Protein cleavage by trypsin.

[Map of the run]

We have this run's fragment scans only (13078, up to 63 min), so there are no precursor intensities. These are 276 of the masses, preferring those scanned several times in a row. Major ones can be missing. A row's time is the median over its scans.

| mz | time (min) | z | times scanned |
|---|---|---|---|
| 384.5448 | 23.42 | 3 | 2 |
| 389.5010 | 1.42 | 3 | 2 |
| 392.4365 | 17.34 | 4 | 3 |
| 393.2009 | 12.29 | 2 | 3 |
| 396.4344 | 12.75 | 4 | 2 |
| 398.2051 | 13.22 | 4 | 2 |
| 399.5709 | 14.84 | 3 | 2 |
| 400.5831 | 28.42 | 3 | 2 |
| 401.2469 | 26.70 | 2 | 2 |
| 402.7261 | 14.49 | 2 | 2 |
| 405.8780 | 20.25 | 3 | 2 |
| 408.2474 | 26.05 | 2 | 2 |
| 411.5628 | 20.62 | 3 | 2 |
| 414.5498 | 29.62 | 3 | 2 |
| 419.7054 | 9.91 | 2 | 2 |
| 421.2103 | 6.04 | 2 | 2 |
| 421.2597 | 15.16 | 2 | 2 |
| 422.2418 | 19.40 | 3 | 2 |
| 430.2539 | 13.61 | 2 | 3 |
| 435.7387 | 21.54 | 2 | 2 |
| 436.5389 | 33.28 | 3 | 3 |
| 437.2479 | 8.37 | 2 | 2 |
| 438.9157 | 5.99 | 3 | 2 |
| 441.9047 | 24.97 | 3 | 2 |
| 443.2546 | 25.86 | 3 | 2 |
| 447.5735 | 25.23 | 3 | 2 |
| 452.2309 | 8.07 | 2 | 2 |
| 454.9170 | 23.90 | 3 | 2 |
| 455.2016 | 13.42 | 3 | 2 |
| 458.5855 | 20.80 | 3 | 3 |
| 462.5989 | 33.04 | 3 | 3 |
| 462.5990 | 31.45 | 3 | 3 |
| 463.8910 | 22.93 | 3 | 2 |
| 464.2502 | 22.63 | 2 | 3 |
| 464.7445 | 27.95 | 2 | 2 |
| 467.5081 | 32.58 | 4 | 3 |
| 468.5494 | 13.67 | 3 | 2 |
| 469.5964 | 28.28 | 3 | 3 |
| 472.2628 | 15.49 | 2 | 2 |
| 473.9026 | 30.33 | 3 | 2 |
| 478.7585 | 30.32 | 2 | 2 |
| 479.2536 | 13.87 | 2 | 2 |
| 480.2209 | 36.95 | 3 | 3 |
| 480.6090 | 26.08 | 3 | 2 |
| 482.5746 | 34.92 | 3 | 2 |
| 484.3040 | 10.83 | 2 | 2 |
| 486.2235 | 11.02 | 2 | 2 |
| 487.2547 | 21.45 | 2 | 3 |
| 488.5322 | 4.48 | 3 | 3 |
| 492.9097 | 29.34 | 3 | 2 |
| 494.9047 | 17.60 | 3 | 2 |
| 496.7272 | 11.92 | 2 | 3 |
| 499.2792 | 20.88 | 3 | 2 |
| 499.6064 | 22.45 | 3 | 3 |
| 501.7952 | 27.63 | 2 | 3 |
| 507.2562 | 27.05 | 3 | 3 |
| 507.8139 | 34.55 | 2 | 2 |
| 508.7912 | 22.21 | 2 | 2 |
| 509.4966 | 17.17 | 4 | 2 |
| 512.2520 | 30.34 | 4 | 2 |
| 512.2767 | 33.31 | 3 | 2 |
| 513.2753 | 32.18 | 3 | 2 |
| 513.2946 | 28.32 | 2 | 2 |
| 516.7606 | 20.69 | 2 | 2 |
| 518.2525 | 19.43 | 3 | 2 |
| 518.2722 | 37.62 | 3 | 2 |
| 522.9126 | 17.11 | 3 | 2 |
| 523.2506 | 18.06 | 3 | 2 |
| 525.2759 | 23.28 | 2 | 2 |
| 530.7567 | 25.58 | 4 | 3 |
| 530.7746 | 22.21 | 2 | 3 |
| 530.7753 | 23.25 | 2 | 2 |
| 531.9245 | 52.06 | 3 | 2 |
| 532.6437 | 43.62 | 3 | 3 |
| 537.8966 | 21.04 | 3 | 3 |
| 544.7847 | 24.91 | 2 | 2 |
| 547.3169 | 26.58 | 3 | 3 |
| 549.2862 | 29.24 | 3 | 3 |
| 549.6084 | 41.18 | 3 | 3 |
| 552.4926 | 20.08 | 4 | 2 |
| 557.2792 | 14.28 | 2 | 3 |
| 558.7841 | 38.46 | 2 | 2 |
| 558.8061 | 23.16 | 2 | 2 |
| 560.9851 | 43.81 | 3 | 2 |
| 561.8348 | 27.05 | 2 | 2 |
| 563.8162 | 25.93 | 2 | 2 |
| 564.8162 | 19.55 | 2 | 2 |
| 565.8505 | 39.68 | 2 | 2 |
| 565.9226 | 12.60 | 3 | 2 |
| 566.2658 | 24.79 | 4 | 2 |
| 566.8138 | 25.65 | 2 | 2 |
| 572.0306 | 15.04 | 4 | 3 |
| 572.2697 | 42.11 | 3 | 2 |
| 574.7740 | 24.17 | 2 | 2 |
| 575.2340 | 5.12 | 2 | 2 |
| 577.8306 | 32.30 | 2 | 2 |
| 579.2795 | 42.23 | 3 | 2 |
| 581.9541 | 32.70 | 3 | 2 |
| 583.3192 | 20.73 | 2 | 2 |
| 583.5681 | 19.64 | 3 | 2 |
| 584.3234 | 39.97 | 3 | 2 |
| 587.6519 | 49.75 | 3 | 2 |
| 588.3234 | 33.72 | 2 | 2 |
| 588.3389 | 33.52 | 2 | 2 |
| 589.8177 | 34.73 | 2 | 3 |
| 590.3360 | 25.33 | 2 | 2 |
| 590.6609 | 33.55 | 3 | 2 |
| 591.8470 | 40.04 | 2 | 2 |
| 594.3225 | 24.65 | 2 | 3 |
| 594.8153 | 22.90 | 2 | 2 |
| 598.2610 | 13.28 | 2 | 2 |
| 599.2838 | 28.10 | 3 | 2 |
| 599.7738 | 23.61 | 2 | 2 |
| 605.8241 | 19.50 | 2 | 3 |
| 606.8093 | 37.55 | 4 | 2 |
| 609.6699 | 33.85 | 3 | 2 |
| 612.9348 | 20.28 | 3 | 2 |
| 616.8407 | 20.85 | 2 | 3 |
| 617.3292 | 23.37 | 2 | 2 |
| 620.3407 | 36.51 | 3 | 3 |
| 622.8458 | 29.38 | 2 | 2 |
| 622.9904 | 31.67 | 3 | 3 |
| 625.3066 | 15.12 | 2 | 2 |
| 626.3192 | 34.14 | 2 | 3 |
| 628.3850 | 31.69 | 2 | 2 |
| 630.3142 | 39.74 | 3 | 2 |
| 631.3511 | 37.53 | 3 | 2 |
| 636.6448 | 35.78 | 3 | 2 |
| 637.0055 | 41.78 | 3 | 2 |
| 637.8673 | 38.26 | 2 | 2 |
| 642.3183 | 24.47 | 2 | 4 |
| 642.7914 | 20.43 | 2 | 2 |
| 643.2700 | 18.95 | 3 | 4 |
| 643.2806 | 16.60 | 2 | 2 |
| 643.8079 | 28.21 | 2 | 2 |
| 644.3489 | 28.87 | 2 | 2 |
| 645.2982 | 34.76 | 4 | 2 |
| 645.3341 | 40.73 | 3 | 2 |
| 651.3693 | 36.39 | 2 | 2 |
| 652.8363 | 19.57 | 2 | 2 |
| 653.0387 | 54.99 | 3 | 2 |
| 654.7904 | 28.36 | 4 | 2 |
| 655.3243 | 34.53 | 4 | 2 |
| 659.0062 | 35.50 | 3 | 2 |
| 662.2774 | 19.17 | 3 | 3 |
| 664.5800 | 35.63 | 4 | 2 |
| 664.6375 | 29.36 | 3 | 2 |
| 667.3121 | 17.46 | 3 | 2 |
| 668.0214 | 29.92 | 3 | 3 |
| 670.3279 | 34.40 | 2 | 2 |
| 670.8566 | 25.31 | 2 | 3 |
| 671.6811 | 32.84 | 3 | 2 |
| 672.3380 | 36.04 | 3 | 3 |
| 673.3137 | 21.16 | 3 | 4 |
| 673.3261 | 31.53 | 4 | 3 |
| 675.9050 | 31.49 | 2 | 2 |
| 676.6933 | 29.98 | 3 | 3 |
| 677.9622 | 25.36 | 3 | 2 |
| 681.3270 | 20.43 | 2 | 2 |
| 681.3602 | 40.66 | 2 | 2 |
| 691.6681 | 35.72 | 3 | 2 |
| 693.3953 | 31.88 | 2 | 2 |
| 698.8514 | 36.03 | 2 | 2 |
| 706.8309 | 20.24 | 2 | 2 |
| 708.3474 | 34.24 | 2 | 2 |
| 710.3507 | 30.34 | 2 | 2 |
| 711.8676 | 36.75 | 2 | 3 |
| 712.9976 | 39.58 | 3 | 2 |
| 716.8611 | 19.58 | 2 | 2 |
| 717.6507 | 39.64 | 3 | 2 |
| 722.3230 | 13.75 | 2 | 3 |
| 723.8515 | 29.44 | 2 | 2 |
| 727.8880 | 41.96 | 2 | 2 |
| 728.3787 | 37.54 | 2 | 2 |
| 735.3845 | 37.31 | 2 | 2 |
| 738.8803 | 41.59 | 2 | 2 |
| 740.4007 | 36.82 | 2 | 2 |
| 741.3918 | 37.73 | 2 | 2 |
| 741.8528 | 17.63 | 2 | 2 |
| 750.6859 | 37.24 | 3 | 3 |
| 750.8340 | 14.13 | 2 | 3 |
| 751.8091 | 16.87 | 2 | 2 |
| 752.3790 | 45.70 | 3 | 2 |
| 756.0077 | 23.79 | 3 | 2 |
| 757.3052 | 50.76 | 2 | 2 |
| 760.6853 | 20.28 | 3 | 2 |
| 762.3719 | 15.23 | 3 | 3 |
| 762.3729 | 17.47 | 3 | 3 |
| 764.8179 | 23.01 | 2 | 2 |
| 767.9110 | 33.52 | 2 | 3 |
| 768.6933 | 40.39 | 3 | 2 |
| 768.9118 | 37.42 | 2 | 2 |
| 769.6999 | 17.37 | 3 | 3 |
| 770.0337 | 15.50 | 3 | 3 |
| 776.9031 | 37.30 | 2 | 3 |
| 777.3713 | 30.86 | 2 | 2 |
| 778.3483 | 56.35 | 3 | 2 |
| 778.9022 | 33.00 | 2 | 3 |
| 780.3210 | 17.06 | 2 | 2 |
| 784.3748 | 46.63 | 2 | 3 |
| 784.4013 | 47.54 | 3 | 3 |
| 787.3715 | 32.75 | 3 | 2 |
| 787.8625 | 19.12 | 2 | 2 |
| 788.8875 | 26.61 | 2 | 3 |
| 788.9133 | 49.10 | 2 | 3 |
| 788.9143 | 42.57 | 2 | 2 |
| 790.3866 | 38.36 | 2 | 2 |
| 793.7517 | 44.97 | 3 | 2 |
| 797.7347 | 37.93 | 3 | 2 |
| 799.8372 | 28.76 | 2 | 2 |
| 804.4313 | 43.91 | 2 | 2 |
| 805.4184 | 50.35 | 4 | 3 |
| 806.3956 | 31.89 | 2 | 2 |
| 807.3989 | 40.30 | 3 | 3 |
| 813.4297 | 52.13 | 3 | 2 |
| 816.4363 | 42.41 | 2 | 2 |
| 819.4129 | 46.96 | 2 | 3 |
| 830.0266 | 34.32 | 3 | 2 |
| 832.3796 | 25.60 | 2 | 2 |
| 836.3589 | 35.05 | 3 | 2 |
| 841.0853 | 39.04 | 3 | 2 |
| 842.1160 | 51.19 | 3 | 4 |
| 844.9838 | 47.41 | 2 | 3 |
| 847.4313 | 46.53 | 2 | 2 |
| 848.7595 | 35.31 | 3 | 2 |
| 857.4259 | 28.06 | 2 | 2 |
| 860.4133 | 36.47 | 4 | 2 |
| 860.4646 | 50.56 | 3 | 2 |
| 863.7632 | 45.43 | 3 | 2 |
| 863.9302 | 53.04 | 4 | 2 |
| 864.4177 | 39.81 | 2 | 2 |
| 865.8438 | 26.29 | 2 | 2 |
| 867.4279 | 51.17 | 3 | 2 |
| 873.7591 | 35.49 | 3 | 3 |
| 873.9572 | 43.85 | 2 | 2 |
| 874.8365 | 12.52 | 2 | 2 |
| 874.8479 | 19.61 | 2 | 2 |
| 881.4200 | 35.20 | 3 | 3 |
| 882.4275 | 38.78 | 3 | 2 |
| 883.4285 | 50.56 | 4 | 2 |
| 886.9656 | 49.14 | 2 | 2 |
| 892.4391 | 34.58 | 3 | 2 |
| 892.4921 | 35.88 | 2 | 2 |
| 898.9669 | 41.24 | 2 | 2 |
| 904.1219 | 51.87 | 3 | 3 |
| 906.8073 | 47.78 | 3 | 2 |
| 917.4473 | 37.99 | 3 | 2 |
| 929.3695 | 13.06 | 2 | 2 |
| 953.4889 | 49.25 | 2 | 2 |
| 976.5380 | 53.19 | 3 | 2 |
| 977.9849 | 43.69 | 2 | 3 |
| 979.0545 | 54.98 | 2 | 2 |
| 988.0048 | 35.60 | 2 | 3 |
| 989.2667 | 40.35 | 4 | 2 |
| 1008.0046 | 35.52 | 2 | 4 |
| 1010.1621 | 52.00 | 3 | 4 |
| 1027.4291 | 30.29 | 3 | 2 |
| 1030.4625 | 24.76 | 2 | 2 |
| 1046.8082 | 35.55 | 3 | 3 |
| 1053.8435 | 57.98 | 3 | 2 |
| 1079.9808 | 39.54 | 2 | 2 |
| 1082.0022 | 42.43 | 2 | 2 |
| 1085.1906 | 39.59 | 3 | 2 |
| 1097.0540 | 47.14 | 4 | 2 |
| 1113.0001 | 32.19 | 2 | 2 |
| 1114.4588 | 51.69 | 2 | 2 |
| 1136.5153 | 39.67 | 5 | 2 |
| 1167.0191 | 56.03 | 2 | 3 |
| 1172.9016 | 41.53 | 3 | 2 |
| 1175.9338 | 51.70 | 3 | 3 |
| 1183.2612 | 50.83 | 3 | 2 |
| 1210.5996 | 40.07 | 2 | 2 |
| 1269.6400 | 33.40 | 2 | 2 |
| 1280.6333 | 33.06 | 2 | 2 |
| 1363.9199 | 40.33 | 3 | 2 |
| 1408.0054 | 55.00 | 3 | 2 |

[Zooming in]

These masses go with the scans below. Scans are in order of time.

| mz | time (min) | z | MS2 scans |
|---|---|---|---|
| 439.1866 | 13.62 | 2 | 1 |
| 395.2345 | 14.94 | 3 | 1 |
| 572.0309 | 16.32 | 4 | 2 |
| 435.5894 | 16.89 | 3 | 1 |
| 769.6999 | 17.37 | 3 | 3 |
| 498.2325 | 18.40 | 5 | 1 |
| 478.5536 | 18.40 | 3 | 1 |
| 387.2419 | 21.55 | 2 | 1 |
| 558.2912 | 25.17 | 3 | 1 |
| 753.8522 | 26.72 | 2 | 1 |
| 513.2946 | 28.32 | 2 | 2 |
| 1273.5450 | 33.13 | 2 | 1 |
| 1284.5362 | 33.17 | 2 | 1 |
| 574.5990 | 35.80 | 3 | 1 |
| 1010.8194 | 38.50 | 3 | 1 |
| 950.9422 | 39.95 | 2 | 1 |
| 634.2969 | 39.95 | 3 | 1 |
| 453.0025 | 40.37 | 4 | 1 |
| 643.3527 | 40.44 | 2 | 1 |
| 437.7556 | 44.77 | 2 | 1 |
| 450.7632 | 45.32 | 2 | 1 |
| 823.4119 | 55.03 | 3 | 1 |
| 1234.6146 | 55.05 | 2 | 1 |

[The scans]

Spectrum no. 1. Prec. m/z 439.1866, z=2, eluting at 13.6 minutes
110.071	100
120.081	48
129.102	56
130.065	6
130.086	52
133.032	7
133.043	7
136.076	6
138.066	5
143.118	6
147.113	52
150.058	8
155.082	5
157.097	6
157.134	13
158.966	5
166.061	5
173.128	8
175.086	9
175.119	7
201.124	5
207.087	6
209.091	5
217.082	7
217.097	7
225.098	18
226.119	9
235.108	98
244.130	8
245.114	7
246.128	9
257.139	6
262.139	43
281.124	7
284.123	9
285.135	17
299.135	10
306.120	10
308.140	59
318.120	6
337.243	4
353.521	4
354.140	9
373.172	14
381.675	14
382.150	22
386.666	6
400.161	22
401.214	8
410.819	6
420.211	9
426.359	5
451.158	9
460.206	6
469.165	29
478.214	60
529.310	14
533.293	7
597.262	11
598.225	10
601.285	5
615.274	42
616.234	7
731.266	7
Identified fragments: 147.11 -> y1 | 262.14 -> y2 | 478.21 -> y4 | 615.27 -> y5 | 308.14 -> y5++ | 381.68 -> y6++ | 400.16 -> b3 | 616.23 -> b5 | 731.27 -> b6 | 129.10 -> y1-H2O | 130.09 -> y1-NH3 | 244.13 -> y2-H2O | 245.11 -> y2-NH3 | 373.17 -> y3-H2O | 460.21 -> y4-H2O | 597.26 -> y5-H2O | 299.14 -> y5-H2O++ | 382.15 -> b3-H2O | 598.23 -> b5-H2O | 235.11 -> a2 | 207.09 -> int. HS-H2O | 217.08 -> int. SE | 225.10 -> int. HS | 257.14 -> int. FH-CO | 285.14 -> int. FH | 354.14 -> int. HSE | 469.17 -> int. HSED | 110.07 -> imm H | 120.08 -> imm F
Matches:
  DFHSEDK (confident, 99%)

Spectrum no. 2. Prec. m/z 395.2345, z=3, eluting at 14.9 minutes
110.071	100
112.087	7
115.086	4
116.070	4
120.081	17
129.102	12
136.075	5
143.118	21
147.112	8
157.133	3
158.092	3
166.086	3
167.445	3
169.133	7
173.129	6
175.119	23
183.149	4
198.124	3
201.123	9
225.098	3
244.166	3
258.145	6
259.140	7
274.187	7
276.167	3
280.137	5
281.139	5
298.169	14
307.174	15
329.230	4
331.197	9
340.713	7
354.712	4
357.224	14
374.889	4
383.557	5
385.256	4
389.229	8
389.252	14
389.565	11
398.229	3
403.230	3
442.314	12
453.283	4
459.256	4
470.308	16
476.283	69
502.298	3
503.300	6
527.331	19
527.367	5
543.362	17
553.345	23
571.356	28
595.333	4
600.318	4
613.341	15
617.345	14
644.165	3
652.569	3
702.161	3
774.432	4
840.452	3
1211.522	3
Identified fragments: 175.12 -> y1 | 276.17 -> y2 | 389.25 -> y3 | 476.28 -> y4 | 613.34 -> y5 | 307.17 -> y5++ | 357.22 -> b3 | 470.31 -> b4 | 571.36 -> b5 | 354.71 -> b6++ | 398.23 -> b7++ | 158.09 -> y1-NH3 | 259.14 -> y2-NH3 | 459.26 -> y4-NH3 | 595.33 -> y5-H2O | 298.17 -> y5-H2O++ | 453.28 -> b4-NH3 | 553.35 -> b5-H2O | 329.23 -> a3 | 442.31 -> a4 | 543.36 -> a5 | 389.23 -> p-H2O+++ | 173.13 -> int. IS-CO | 201.12 -> int. IS | 225.10 -> int. HS | 110.07 -> imm H | 112.09 -> imm R-NH3 | 389.57 -> p-H2O+++ M+1
Matches:
  RISLTHSLTR (confident, 99%)

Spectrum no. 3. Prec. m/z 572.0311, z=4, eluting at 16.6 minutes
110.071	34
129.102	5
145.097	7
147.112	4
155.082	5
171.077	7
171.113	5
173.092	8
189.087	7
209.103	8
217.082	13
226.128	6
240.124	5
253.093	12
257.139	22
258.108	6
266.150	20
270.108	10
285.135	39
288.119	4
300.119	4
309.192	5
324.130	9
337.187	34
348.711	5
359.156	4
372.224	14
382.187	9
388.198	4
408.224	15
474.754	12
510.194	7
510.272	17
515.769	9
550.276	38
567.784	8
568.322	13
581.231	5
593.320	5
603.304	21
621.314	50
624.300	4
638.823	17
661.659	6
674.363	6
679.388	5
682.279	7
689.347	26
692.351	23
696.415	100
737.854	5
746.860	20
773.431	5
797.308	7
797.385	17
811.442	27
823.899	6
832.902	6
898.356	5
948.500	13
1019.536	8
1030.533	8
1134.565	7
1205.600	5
Identified fragments: 147.11 -> y1 | 372.22 -> y4 | 696.42 -> y7 | 348.71 -> y7++ | 811.44 -> y8 | 948.50 -> y9 | 474.75 -> y9++ | 1019.54 -> y10 | 510.27 -> y10++ | 1134.57 -> y11 | 567.78 -> y11++ | 1205.60 -> y12 | 603.30 -> y12++ | 638.82 -> y13++ | 689.35 -> y14++ | 746.86 -> y15++ | 797.39 -> y16++ | 832.90 -> y17++ | 285.14 -> b2 | 382.19 -> b3 | 240.12 -> b4++ | 550.28 -> b5 | 621.31 -> b6 | 692.35 -> b7 | 129.10 -> y1-H2O | 679.39 -> y7-NH3 | 737.85 -> y15-H2O++ | 823.90 -> y17-H2O++ | 388.20 -> b8-H2O++ | 257.14 -> a2 | 593.32 -> a6 | 145.10 -> int. AT-CO | 155.08 -> int. PG | 173.09 -> int. AT | 189.09 -> int. TD-CO | 209.10 -> int. AH | 217.08 -> int. TD | 253.09 -> int. HD | 258.11 -> int. AAD | 266.15 -> int. PPA | 270.11 -> int. ATD-H2O | 288.12 -> int. ATD | 324.13 -> int. DAH | 337.19 -> int. PPAA | 359.16 -> int. AATD | 408.22 -> int. PPAAA | 110.07 -> imm H
Matches:
  HFPPAAATDTAADAHDPARPGAK (confident, 99%)

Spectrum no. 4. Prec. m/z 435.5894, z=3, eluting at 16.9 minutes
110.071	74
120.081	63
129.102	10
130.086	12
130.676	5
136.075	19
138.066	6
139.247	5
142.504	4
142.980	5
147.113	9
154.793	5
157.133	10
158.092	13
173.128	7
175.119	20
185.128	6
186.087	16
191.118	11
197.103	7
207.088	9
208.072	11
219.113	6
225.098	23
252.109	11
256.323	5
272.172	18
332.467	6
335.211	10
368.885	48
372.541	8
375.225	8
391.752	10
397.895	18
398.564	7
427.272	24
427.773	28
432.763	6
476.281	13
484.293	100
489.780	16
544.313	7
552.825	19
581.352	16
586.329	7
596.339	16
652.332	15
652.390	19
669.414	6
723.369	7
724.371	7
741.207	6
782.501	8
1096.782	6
Identified fragments: 175.12 -> y1 | 272.17 -> y2 | 669.41 -> y6 | 335.21 -> y6++ | 782.50 -> y7 | 391.75 -> y7++ | 427.27 -> y8++ | 484.29 -> y9++ | 552.83 -> y10++ | 368.89 -> y10+++ | 596.34 -> y11++ | 397.90 -> y11+++ | 158.09 -> y1-NH3 | 581.35 -> y5-NH3 | 652.39 -> y6-NH3 | 544.31 -> y10-NH3++ | 173.13 -> a2 | 157.13 -> int. AL-CO | 185.13 -> int. AL | 186.09 -> int. NA | 197.10 -> int. SH-CO | 207.09 -> int. SH-H2O | 225.10 -> int. SH | 252.11 -> int. HN | 110.07 -> imm H
Matches:
  LSHNALAGLRPR (confident, 99%)

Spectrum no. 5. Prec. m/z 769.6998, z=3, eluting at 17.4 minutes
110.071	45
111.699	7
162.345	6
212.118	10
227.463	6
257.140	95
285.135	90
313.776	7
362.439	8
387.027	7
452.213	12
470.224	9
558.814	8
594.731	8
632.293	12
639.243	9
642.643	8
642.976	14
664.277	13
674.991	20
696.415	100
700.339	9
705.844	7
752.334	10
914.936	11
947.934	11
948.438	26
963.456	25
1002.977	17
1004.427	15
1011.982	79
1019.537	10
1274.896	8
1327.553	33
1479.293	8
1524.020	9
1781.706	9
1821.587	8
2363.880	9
Identified fragments: 696.42 -> y7 | 1019.54 -> y10 | 700.34 -> y14++ | 914.94 -> y19++ | 963.46 -> y20++ | 642.64 -> y20+++ | 1011.98 -> y21++ | 674.99 -> y21+++ | 285.14 -> b2 | 1002.98 -> y21-H2O++ | 257.14 -> a2 | 110.07 -> imm H | 642.98 -> y20+++ M+1
Matches:
  HFPPAAATDTAADAHDPARPGAK, carrying a sodium ion in place of a proton (+21.982 Da) at an undetermined site (possible, 40%)
  other (possible, 60%)

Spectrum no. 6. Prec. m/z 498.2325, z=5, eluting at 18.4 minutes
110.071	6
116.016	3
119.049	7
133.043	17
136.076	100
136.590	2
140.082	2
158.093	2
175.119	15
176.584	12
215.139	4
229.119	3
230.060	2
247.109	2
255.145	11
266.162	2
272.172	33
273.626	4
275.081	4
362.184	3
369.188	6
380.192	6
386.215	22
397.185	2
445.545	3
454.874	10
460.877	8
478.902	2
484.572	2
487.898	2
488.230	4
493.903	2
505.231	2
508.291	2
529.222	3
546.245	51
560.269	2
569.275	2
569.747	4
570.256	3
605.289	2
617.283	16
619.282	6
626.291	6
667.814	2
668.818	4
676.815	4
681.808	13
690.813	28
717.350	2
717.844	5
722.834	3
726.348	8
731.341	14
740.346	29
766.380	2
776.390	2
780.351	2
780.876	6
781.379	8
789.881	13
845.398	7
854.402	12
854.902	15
Identified fragments: 175.12 -> y1 | 272.17 -> y2 | 136.59 -> y2++ | 386.22 -> y3 | 546.25 -> y4 | 273.63 -> y4++ | 617.28 -> y5 | 780.35 -> y6 | 380.19 -> b3 | 508.29 -> b4 | 766.38 -> b6 | 569.28 -> b9++ | 626.29 -> b10++ | 690.81 -> b11++ | 460.88 -> b11+++ | 740.35 -> b12++ | 493.90 -> b12+++ | 789.88 -> b13++ | 854.40 -> b14++ | 158.09 -> y1-NH3 | 255.15 -> y2-NH3 | 369.19 -> y3-NH3 | 529.22 -> y4-NH3 | 362.18 -> b3-H2O | 560.27 -> b9-H2O++ | 681.81 -> b11-H2O++ | 731.34 -> b12-H2O++ | 780.88 -> b13-H2O++ | 845.40 -> b14-H2O++ | 215.14 -> a2 | 229.12 -> int. EV | 266.16 -> int. HK | 275.08 -> int. C[+57.0215]N | 110.07 -> imm H | 133.04 -> imm C(cam) | 136.08 -> imm Y | 781.38 -> b13-H2O++ M+1 | 854.90 -> b14++ M+1
Matches:
  EIHKEEYAHNEVVEYAC[+57.0215]NPR (confident, 99%)

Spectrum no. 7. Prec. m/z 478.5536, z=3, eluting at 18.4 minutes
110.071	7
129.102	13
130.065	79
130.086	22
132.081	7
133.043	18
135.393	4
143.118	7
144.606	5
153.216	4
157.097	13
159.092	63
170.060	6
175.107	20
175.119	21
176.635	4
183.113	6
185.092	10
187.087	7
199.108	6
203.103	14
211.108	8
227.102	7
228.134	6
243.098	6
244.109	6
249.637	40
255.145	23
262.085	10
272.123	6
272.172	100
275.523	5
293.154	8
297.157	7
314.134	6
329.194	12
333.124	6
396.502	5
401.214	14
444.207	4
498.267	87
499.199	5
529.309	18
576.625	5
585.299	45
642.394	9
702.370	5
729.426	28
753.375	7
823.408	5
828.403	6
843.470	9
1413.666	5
Identified fragments: 175.12 -> y1 | 272.17 -> y2 | 401.21 -> y3 | 498.27 -> y4 | 249.64 -> y4++ | 585.30 -> y5 | 293.15 -> y5++ | 828.40 -> y7 | 203.10 -> b2 | 255.15 -> y2-NH3 | 753.38 -> y6-H2O | 185.09 -> b2-H2O | 175.11 -> a2 | 199.11 -> int. PE-CO | 227.10 -> int. PE | 244.11 -> int. GW | 262.09 -> int. TC[+57.0215] | 314.13 -> int. SPE | 333.12 -> int. C[+57.0215]TA | 133.04 -> imm C(cam) | 159.09 -> imm W
Matches:
  TTC[+57.0215]TAAGWSPEPR (confident, 99%)

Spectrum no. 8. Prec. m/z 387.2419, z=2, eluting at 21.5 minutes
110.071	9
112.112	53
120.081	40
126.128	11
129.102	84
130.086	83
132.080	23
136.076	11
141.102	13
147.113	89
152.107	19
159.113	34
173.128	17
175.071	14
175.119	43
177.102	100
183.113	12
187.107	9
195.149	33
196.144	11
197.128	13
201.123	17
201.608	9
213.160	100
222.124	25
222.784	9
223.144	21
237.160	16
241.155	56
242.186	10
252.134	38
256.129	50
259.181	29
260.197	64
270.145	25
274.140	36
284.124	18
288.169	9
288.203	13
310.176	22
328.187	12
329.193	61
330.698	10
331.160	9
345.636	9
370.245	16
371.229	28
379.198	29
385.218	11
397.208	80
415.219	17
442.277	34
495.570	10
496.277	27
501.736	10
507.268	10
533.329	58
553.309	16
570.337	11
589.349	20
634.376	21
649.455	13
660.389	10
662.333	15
Identified fragments: 147.11 -> y1 | 260.20 -> y2 | 533.33 -> y5 | 634.38 -> y6 | 241.16 -> b2 | 328.19 -> b3 | 415.22 -> b4 | 129.10 -> y1-H2O | 130.09 -> y1-NH3 | 242.19 -> y2-H2O | 223.14 -> b2-H2O | 310.18 -> b3-H2O | 397.21 -> b4-H2O | 496.28 -> b5-H2O | 112.11 -> a1 | 213.16 -> a2 | 256.13 -> int. SSV-H2O | 274.14 -> int. SSV
Matches:
  [+26.0157]-LTSSVLK (probable, 90%)

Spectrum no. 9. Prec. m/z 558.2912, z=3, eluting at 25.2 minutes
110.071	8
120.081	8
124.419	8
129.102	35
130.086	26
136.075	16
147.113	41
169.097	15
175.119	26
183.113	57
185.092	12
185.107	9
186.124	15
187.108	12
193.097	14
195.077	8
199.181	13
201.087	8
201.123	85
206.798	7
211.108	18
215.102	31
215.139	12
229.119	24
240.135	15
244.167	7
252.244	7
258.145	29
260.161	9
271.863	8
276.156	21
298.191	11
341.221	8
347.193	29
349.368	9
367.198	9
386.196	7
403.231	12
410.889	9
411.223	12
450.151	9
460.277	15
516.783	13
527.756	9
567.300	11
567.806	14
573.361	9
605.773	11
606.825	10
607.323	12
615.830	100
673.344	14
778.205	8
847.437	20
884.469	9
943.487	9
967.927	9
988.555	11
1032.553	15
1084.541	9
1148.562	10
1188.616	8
Identified fragments: 147.11 -> y1 | 276.16 -> y2 | 347.19 -> y3 | 460.28 -> y4 | 573.36 -> y5 | 847.44 -> y7 | 1032.55 -> y8 | 516.78 -> y8++ | 567.30 -> y9++ | 615.83 -> y10++ | 673.34 -> y11++ | 229.12 -> b2 | 129.10 -> y1-H2O | 130.09 -> y1-NH3 | 258.15 -> y2-H2O | 606.83 -> y10-H2O++ | 211.11 -> b2-H2O | 201.12 -> a2 | 187.11 -> int. VD-CO | 201.09 -> int. AE | 215.10 -> int. VD | 341.22 -> int. NLL | 411.22 -> int. VVDP | 567.81 -> y9++ M+1 | 607.32 -> y10-H2O++ M+1
Matches:
  EVVDPTK[+57.0215]C[+57.0215]NLLAEK (probable, 90%)

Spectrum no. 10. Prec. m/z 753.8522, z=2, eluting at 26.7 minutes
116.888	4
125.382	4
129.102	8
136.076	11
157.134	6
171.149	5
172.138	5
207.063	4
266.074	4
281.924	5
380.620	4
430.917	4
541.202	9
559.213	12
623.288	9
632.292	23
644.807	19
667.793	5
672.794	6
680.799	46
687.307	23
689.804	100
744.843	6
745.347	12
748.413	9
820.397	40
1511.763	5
Identified fragments: none made
Matches: no confident match

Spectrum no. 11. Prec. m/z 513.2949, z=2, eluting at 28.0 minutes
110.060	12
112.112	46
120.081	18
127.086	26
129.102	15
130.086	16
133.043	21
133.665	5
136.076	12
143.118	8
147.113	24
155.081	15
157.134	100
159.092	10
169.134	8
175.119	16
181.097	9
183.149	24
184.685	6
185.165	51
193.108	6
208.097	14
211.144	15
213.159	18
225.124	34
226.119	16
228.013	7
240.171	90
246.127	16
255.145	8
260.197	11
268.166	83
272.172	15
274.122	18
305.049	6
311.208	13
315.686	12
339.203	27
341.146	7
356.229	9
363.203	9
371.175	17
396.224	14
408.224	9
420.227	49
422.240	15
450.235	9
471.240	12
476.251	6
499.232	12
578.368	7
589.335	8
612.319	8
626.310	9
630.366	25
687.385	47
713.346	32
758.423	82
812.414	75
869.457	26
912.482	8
Identified fragments: 147.11 -> y1 | 260.20 -> y2 | 420.23 -> y3 | 630.37 -> y5 | 315.69 -> y5++ | 687.39 -> y6 | 758.42 -> y7 | 268.17 -> b2 | 339.20 -> b3 | 396.22 -> b4 | 129.10 -> y1-H2O | 130.09 -> y1-NH3 | 869.46 -> y8-NH3 | 476.25 -> b5-NH3 | 589.34 -> b6-NH3 | 112.11 -> a1 | 240.17 -> a2 | 311.21 -> a3 | 127.09 -> int. GP-CO | 155.08 -> int. GP | 183.15 -> int. PI-CO | 211.14 -> int. PI | 226.12 -> int. AGP | 246.13 -> int. IC[+57.0215]-CO | 274.12 -> int. IC[+57.0215] | 371.18 -> int. PIC[+57.0215] | 133.04 -> imm C(cam)
Matches:
  [+26.0157]-IQAGPIC[+57.0215]IK (probable, 90%)

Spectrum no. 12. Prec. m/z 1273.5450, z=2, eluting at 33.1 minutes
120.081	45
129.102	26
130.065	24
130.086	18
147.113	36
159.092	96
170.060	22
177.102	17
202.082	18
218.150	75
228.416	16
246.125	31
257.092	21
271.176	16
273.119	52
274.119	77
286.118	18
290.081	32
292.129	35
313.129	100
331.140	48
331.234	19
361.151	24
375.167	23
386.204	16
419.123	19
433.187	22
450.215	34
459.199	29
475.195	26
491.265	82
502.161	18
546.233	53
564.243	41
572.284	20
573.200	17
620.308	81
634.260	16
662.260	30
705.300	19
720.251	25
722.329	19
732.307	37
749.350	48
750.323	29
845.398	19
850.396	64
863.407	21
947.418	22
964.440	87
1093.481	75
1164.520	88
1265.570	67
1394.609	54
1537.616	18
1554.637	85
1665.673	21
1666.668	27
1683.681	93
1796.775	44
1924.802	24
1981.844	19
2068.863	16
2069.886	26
Identified fragments: 147.11 -> y1 | 218.15 -> y2 | 331.23 -> y3 | 491.27 -> y4 | 620.31 -> y5 | 749.35 -> y6 | 850.40 -> y7 | 964.44 -> y8 | 1093.48 -> y9 | 1164.52 -> y10 | 1265.57 -> y11 | 1394.61 -> y12 | 1554.64 -> y13 | 1683.68 -> y14 | 1796.78 -> y15 | 1981.84 -> y18 | 2068.86 -> y19 | 274.12 -> b2 | 331.14 -> b3 | 750.32 -> b8 | 863.41 -> b9 | 129.10 -> y1-H2O | 130.09 -> y1-NH3 | 947.42 -> y8-NH3 | 1537.62 -> y13-NH3 | 1665.67 -> y14-H2O | 1666.67 -> y14-NH3 | 313.13 -> b3-H2O | 732.31 -> b8-H2O | 845.40 -> b9-H2O | 246.13 -> a2 | 722.33 -> a8 | 202.08 -> int. SGG | 273.12 -> int. SGGA | 290.08 -> int. EC[+57.0215] | 292.13 -> int. SGF | 419.12 -> int. EC[+57.0215]E | 120.08 -> imm F | 159.09 -> imm W
Matches:
  WSGFSGGAIEC[+57.0215]ETAENTEEC[+57.0215]IAK (confident, 99%)

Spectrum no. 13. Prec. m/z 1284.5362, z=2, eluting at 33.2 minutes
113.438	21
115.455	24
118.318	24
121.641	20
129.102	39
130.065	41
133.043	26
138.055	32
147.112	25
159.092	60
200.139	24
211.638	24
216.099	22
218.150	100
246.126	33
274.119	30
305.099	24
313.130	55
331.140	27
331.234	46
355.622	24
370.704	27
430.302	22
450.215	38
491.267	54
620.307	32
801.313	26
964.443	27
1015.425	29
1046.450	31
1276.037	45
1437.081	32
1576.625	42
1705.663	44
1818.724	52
Against scan 12, the neutral mass is about 21.98 Da heavier. The peaks in common include scan 12's b2, b3, y1, y2, y3, y4, y5 and y8. Moved by the same mass: scan 12's y13 to 1576.63, y14 to 1705.66.
Identified fragments: 147.11 -> y1 | 218.15 -> y2 | 331.23 -> y3 | 491.27 -> y4 | 620.31 -> y5 | 964.44 -> y8 | 1576.63 -> y13 | 1705.66 -> y14 | 274.12 -> b2 | 331.14 -> b3 | 129.10 -> y1-H2O | 200.14 -> y2-H2O | 313.13 -> b3-H2O | 246.13 -> a2 | 216.10 -> int. NT | 133.04 -> imm C(cam) | 159.09 -> imm W
Matches:
  WSGFSGGAIEC[+57.0215]ETAENTEEC[+57.0215]IAK with a sodium ion in place of a proton (+21.982 Da) (unlocalised) (probable, 90%)

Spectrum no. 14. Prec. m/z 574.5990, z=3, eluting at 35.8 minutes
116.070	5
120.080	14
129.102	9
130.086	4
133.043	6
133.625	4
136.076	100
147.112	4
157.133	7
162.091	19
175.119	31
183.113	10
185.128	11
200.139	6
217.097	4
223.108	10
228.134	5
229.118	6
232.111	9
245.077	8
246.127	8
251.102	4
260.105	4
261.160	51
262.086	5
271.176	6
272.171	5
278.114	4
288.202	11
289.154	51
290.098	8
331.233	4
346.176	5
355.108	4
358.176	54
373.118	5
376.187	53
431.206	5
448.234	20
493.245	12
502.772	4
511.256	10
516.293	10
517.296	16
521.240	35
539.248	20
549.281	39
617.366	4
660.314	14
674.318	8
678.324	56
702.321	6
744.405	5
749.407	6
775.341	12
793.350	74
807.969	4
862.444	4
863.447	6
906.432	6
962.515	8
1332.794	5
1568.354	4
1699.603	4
Identified fragments: 175.12 -> y1 | 288.20 -> y2 | 448.23 -> y3 | 549.28 -> y4 | 678.32 -> y5 | 793.35 -> y6 | 906.43 -> y7 | 289.15 -> b2 | 376.19 -> b3 | 539.25 -> b4 | 271.18 -> y2-NH3 | 431.21 -> y3-NH3 | 660.31 -> y5-H2O | 775.34 -> y6-H2O | 358.18 -> b3-H2O | 521.24 -> b4-H2O | 261.16 -> a2 | 511.26 -> a4 | 200.14 -> int. NL-CO | 223.11 -> int. YS-CO | 228.13 -> int. NL | 229.12 -> int. LD | 245.08 -> int. DE | 251.10 -> int. YS | 262.09 -> int. TC[+57.0215] | 278.11 -> int. YN | 133.04 -> imm C(cam) | 136.08 -> imm Y
Matches:
  [+26.0157]-VYSYYNLDETC[+57.0215]IR (probable, 90%)

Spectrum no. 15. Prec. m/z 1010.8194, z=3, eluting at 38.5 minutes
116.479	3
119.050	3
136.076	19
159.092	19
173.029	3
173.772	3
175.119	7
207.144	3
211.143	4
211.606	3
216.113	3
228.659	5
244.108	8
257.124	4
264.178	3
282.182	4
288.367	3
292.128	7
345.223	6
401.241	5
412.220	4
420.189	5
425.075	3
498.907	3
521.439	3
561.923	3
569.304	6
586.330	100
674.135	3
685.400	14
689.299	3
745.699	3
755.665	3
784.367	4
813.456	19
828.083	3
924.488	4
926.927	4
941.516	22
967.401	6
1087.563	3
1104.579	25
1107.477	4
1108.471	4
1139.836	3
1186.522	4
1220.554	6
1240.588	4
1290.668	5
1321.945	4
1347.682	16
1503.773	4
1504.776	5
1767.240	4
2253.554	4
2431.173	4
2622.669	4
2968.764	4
Identified fragments: 175.12 -> y1 | 345.22 -> y3 | 586.33 -> y6 | 685.40 -> y7 | 813.46 -> y8 | 941.52 -> y9 | 1104.58 -> y10 | 1290.67 -> y11 | 1347.68 -> y12 | 1503.77 -> y14 | 401.24 -> b4 | 1107.48 -> b11 | 1220.55 -> b12 | 569.30 -> y6-NH3 | 924.49 -> y9-NH3 | 1087.56 -> y10-NH3 | 282.18 -> b3-H2O | 216.11 -> int. GW-CO | 244.11 -> int. GW | 257.12 -> int. QQ | 292.13 -> int. YQ | 412.22 -> int. PGSGL | 420.19 -> int. YQQ | 136.08 -> imm Y | 159.09 -> imm W | 1108.47 -> b11 M+1 | 1504.78 -> y14 M+1
Matches:
  VSITC[+57.0215]SGSSNNIGSYGVGWYQQVPGSGLR (probable, 90%)

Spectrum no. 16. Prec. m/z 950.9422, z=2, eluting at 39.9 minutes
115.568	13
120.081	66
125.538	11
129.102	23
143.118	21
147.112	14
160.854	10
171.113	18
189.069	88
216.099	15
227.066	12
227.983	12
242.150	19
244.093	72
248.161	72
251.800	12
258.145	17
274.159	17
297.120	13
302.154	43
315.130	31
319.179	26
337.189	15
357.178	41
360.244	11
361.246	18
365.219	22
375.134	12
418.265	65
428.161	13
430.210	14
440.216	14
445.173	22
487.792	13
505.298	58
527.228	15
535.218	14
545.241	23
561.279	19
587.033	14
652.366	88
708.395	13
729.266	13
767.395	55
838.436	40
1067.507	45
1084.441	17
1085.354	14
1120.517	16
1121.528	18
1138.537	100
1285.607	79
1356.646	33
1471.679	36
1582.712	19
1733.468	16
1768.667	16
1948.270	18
Identified fragments: 147.11 -> y1 | 248.16 -> y2 | 361.25 -> y3 | 418.27 -> y4 | 505.30 -> y5 | 652.37 -> y6 | 767.40 -> y7 | 838.44 -> y8 | 1067.51 -> y10 | 1138.54 -> y11 | 1285.61 -> y12 | 1356.65 -> y13 | 1471.68 -> y14 | 189.07 -> b2 | 302.15 -> b3 | 430.21 -> b4 | 545.24 -> b5 | 129.10 -> y1-H2O | 1120.52 -> y11-H2O | 1121.53 -> y11-NH3 | 1582.71 -> y15-NH3 | 527.23 -> b5-H2O | 274.16 -> a3 | 143.12 -> int. GI-CO | 171.11 -> int. GI | 216.10 -> int. QD-CO | 242.15 -> int. IQ | 244.09 -> int. QD | 258.15 -> int. SGL | 315.13 -> int. QDA | 357.18 -> int. IQD | 120.08 -> imm F
Matches:
  MGIQDAFADNADFSGLTK (confident, 99%)

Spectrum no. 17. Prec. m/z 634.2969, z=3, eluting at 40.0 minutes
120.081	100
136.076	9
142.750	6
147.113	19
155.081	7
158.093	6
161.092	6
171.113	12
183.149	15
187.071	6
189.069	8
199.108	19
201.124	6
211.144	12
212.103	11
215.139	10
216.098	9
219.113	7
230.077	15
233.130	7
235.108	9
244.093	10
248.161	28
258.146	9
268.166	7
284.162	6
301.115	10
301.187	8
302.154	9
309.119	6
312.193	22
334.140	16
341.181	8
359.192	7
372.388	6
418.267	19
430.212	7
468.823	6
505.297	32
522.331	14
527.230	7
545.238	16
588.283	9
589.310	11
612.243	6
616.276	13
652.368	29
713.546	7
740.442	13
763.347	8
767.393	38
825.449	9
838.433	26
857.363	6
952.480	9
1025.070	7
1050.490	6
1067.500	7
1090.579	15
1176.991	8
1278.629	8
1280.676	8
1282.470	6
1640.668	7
Same neutral mass as scan 16, in a different charge state and at about the same time. Recurring here: that scan's y1, y2, y4, y5, y6, y7, y8 and y10.
Identified fragments: 147.11 -> y1 | 248.16 -> y2 | 418.27 -> y4 | 505.30 -> y5 | 652.37 -> y6 | 767.39 -> y7 | 838.43 -> y8 | 952.48 -> y9 | 1067.50 -> y10 | 189.07 -> b2 | 302.15 -> b3 | 430.21 -> b4 | 545.24 -> b5 | 616.28 -> b6 | 763.35 -> b7 | 201.12 -> y4-NH3++ | 527.23 -> b5-H2O | 588.28 -> a6 | 171.11 -> int. GI | 187.07 -> int. DA | 215.14 -> int. LT | 216.10 -> int. QD-CO | 219.11 -> int. AF | 230.08 -> int. DN | 235.11 -> int. FS | 244.09 -> int. QD | 258.15 -> int. SGL | 301.12 -> int. ADN | 334.14 -> int. DAF | 359.19 -> int. SGLT | 120.08 -> imm F
Matches:
  MGIQDAFADNADFSGLTK (confident, 99%)

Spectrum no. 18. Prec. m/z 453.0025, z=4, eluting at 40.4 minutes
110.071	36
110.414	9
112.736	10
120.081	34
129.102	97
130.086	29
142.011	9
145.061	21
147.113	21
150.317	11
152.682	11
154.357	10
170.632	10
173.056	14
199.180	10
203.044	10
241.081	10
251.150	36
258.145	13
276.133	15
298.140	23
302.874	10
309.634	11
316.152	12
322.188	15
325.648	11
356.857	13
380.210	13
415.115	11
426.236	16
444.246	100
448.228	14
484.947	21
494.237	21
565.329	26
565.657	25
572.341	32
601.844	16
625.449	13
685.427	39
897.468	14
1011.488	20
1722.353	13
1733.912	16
Identified fragments: 147.11 -> y1 | 444.25 -> y4 | 572.34 -> y5 | 685.43 -> y6 | 601.84 -> y10++ | 484.95 -> y12+++ | 565.33 -> y15+++ | 173.06 -> b2 | 494.24 -> b5 | 1011.49 -> b9 | 129.10 -> y1-H2O | 130.09 -> y1-NH3 | 258.15 -> y2-H2O | 426.24 -> y4-H2O | 145.06 -> a2 | 251.15 -> int. IH | 276.13 -> int. FQ | 298.14 -> int. PAE | 322.19 -> int. AIH | 110.07 -> imm H | 120.08 -> imm F
Matches:
  N[+0.9840]GAIHIFQEIIKPAEK (confident, 98%)

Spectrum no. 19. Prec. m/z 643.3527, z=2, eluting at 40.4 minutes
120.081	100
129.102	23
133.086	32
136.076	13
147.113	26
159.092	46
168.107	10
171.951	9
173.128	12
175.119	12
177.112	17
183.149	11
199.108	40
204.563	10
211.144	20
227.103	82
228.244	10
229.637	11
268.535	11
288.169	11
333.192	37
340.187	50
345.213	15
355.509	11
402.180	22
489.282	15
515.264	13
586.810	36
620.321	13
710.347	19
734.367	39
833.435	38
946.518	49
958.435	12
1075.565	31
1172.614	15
Identified fragments: 147.11 -> y1 | 333.19 -> y2 | 489.28 -> y4 | 620.32 -> y5 | 734.37 -> y6 | 833.44 -> y7 | 946.52 -> y8 | 1075.57 -> y9 | 1172.61 -> y10 | 586.81 -> y10++ | 211.14 -> b2 | 340.19 -> b3 | 129.10 -> y1-H2O | 183.15 -> a2 | 199.11 -> int. PE-CO | 227.10 -> int. PE | 402.18 -> int. VNMG | 159.09 -> imm W
Matches:
  IPELVNMGVWK (confident, 99%)

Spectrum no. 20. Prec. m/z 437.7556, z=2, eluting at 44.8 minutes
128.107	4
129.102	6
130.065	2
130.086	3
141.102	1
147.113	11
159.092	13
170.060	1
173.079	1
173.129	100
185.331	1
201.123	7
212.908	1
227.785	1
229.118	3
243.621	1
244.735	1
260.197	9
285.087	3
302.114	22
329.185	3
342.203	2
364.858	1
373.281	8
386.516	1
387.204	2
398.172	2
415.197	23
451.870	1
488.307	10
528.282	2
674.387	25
Identified fragments: 147.11 -> y1 | 260.20 -> y2 | 373.28 -> y3 | 488.31 -> y4 | 674.39 -> y5 | 201.12 -> b2 | 387.20 -> b3 | 129.10 -> y1-H2O | 130.09 -> y1-NH3 | 329.19 -> y5-NH3++ | 173.13 -> a2 | 229.12 -> int. DL | 302.11 -> int. WD | 342.20 -> int. DLL | 415.20 -> int. LWD | 528.28 -> int. LWDL | 159.09 -> imm W
Matches:
  SLWDLLK (confident, 98%)

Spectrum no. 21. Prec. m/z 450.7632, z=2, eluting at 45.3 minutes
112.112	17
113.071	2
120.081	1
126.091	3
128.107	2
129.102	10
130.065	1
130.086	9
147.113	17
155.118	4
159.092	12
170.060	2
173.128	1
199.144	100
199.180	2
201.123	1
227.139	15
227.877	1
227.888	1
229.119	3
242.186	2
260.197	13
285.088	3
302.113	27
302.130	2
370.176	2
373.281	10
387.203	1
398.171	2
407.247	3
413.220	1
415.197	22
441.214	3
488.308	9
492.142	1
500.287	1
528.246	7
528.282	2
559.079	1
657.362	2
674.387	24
Against scan 20, the neutral mass is about 26.02 Da heavier. The peaks in common include that scan's y1, y2, y3, y4 and y5. Moved by the same mass: scan 20's b2 to 227.14, b3 to 413.22.
Identified fragments: 147.11 -> y1 | 260.20 -> y2 | 373.28 -> y3 | 488.31 -> y4 | 674.39 -> y5 | 227.14 -> b2 | 413.22 -> b3 | 528.25 -> b4 | 129.10 -> y1-H2O | 130.09 -> y1-NH3 | 242.19 -> y2-H2O | 657.36 -> y5-NH3 | 199.14 -> a2 | 201.12 -> int. DL-CO | 229.12 -> int. DL | 302.11 -> int. WD | 415.20 -> int. LWD | 528.28 -> int. LWDL | 159.09 -> imm W
Matches:
  [+26.0157]-SLWDLLK (likely, 80%)
  other (unlikely, 20%)

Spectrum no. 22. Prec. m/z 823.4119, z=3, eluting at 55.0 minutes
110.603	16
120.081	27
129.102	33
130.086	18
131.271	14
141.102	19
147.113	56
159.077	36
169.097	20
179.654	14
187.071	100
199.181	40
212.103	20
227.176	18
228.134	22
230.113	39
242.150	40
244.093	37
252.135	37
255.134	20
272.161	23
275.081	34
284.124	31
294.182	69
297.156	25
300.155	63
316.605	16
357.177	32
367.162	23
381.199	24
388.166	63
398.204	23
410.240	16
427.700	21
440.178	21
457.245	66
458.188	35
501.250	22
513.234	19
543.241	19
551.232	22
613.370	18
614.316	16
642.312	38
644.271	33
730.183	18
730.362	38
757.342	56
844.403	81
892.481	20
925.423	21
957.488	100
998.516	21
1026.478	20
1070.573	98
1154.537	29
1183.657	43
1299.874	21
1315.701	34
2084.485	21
Identified fragments: 147.11 -> y1 | 294.18 -> y2 | 457.25 -> y3 | 730.36 -> y5 | 844.40 -> y6 | 957.49 -> y7 | 1070.57 -> y8 | 1183.66 -> y9 | 187.07 -> b2 | 300.16 -> b3 | 543.24 -> b5 | 642.31 -> b6 | 757.34 -> b7 | 925.42 -> b9 | 1026.48 -> b10 | 1154.54 -> b11 | 129.10 -> y1-H2O | 130.09 -> y1-NH3 | 159.08 -> a2 | 272.16 -> a3 | 614.32 -> a6 | 141.10 -> int. PA-CO | 169.10 -> int. PA | 199.18 -> int. LL-CO | 212.10 -> int. TQ-H2O | 227.18 -> int. LL | 228.13 -> int. LN | 230.11 -> int. TQ | 242.15 -> int. LQ | 244.09 -> int. QD | 275.08 -> int. NC[+57.0215] | 284.12 -> int. DPA | 357.18 -> int. LQD | 388.17 -> int. LNC[+57.0215] | 398.20 -> int. PATQ | 458.19 -> int. QDVD | 501.25 -> int. LLNC[+57.0215] | 551.23 -> int. NC[+57.0215]LY | 120.08 -> imm F
Matches:
  DALQDVDPATQMLLLNC[+57.0215]LYFK (confident, 99%)

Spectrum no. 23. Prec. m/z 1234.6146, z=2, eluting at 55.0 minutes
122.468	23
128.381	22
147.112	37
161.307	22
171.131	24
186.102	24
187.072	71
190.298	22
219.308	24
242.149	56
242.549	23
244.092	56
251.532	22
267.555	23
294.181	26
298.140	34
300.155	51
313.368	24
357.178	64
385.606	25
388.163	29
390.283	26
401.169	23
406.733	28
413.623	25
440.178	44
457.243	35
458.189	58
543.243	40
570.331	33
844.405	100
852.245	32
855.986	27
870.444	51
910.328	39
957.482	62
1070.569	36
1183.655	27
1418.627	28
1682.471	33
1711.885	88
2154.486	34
The same neutral mass as scan 22, in a different charge state and at about the same time. The peaks in common include scan 22's b5, y1, y2, y3, y6, y7, y8 and y9.
Identified fragments: 147.11 -> y1 | 294.18 -> y2 | 457.24 -> y3 | 570.33 -> y4 | 844.41 -> y6 | 957.48 -> y7 | 1070.57 -> y8 | 1183.66 -> y9 | 1711.89 -> y14 | 187.07 -> b2 | 300.16 -> b3 | 543.24 -> b5 | 357.18 -> int. LQD | 388.16 -> int. LNC[+57.0215] | 458.19 -> int. QDVD
Matches:
  DALQDVDPATQMLLLNC[+57.0215]LYFK (confident, 99%)

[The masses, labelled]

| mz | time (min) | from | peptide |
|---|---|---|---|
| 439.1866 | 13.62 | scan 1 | DFHSEDK |
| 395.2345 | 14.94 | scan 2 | RISLTHSLTR |
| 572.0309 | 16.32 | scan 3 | HFPPAAATDTAADAHDPARPGAK |
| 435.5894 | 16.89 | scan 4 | LSHNALAGLRPR |
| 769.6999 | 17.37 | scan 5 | HFPPAAATDTAADAHDPARPGAK and a sodium ion in place of a proton (+21.982 Da), position not fixed by the fragments (only a guess) |
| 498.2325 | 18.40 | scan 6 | EIHKEEYAHNEVVEYAC[+57.0215]NPR |
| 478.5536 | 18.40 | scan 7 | TTC[+57.0215]TAAGWSPEPR |
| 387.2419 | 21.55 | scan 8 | [+26.0157]-LTSSVLK |
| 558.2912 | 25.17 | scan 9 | EVVDPTK[+57.0215]C[+57.0215]NLLAEK |
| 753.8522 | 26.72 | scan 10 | unknown |
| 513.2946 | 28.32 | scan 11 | [+26.0157]-IQAGPIC[+57.0215]IK |
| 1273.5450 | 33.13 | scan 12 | WSGFSGGAIEC[+57.0215]ETAENTEEC[+57.0215]IAK |
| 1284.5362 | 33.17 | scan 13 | WSGFSGGAIEC[+57.0215]ETAENTEEC[+57.0215]IAK with a sodium ion in place of a proton (+21.982 Da) (unlocalised) |
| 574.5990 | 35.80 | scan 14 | [+26.0157]-VYSYYNLDETC[+57.0215]IR |
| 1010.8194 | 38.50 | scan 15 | VSITC[+57.0215]SGSSNNIGSYGVGWYQQVPGSGLR |
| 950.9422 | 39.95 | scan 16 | MGIQDAFADNADFSGLTK |
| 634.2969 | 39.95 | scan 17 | MGIQDAFADNADFSGLTK |
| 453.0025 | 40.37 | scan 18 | N[+0.9840]GAIHIFQEIIKPAEK |
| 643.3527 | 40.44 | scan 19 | IPELVNMGVWK |
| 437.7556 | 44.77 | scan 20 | SLWDLLK |
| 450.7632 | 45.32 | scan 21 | [+26.0157]-SLWDLLK (uncertain) |
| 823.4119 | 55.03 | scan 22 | DALQDVDPATQMLLLNC[+57.0215]LYFK |
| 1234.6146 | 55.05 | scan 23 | DALQDVDPATQMLLLNC[+57.0215]LYFK |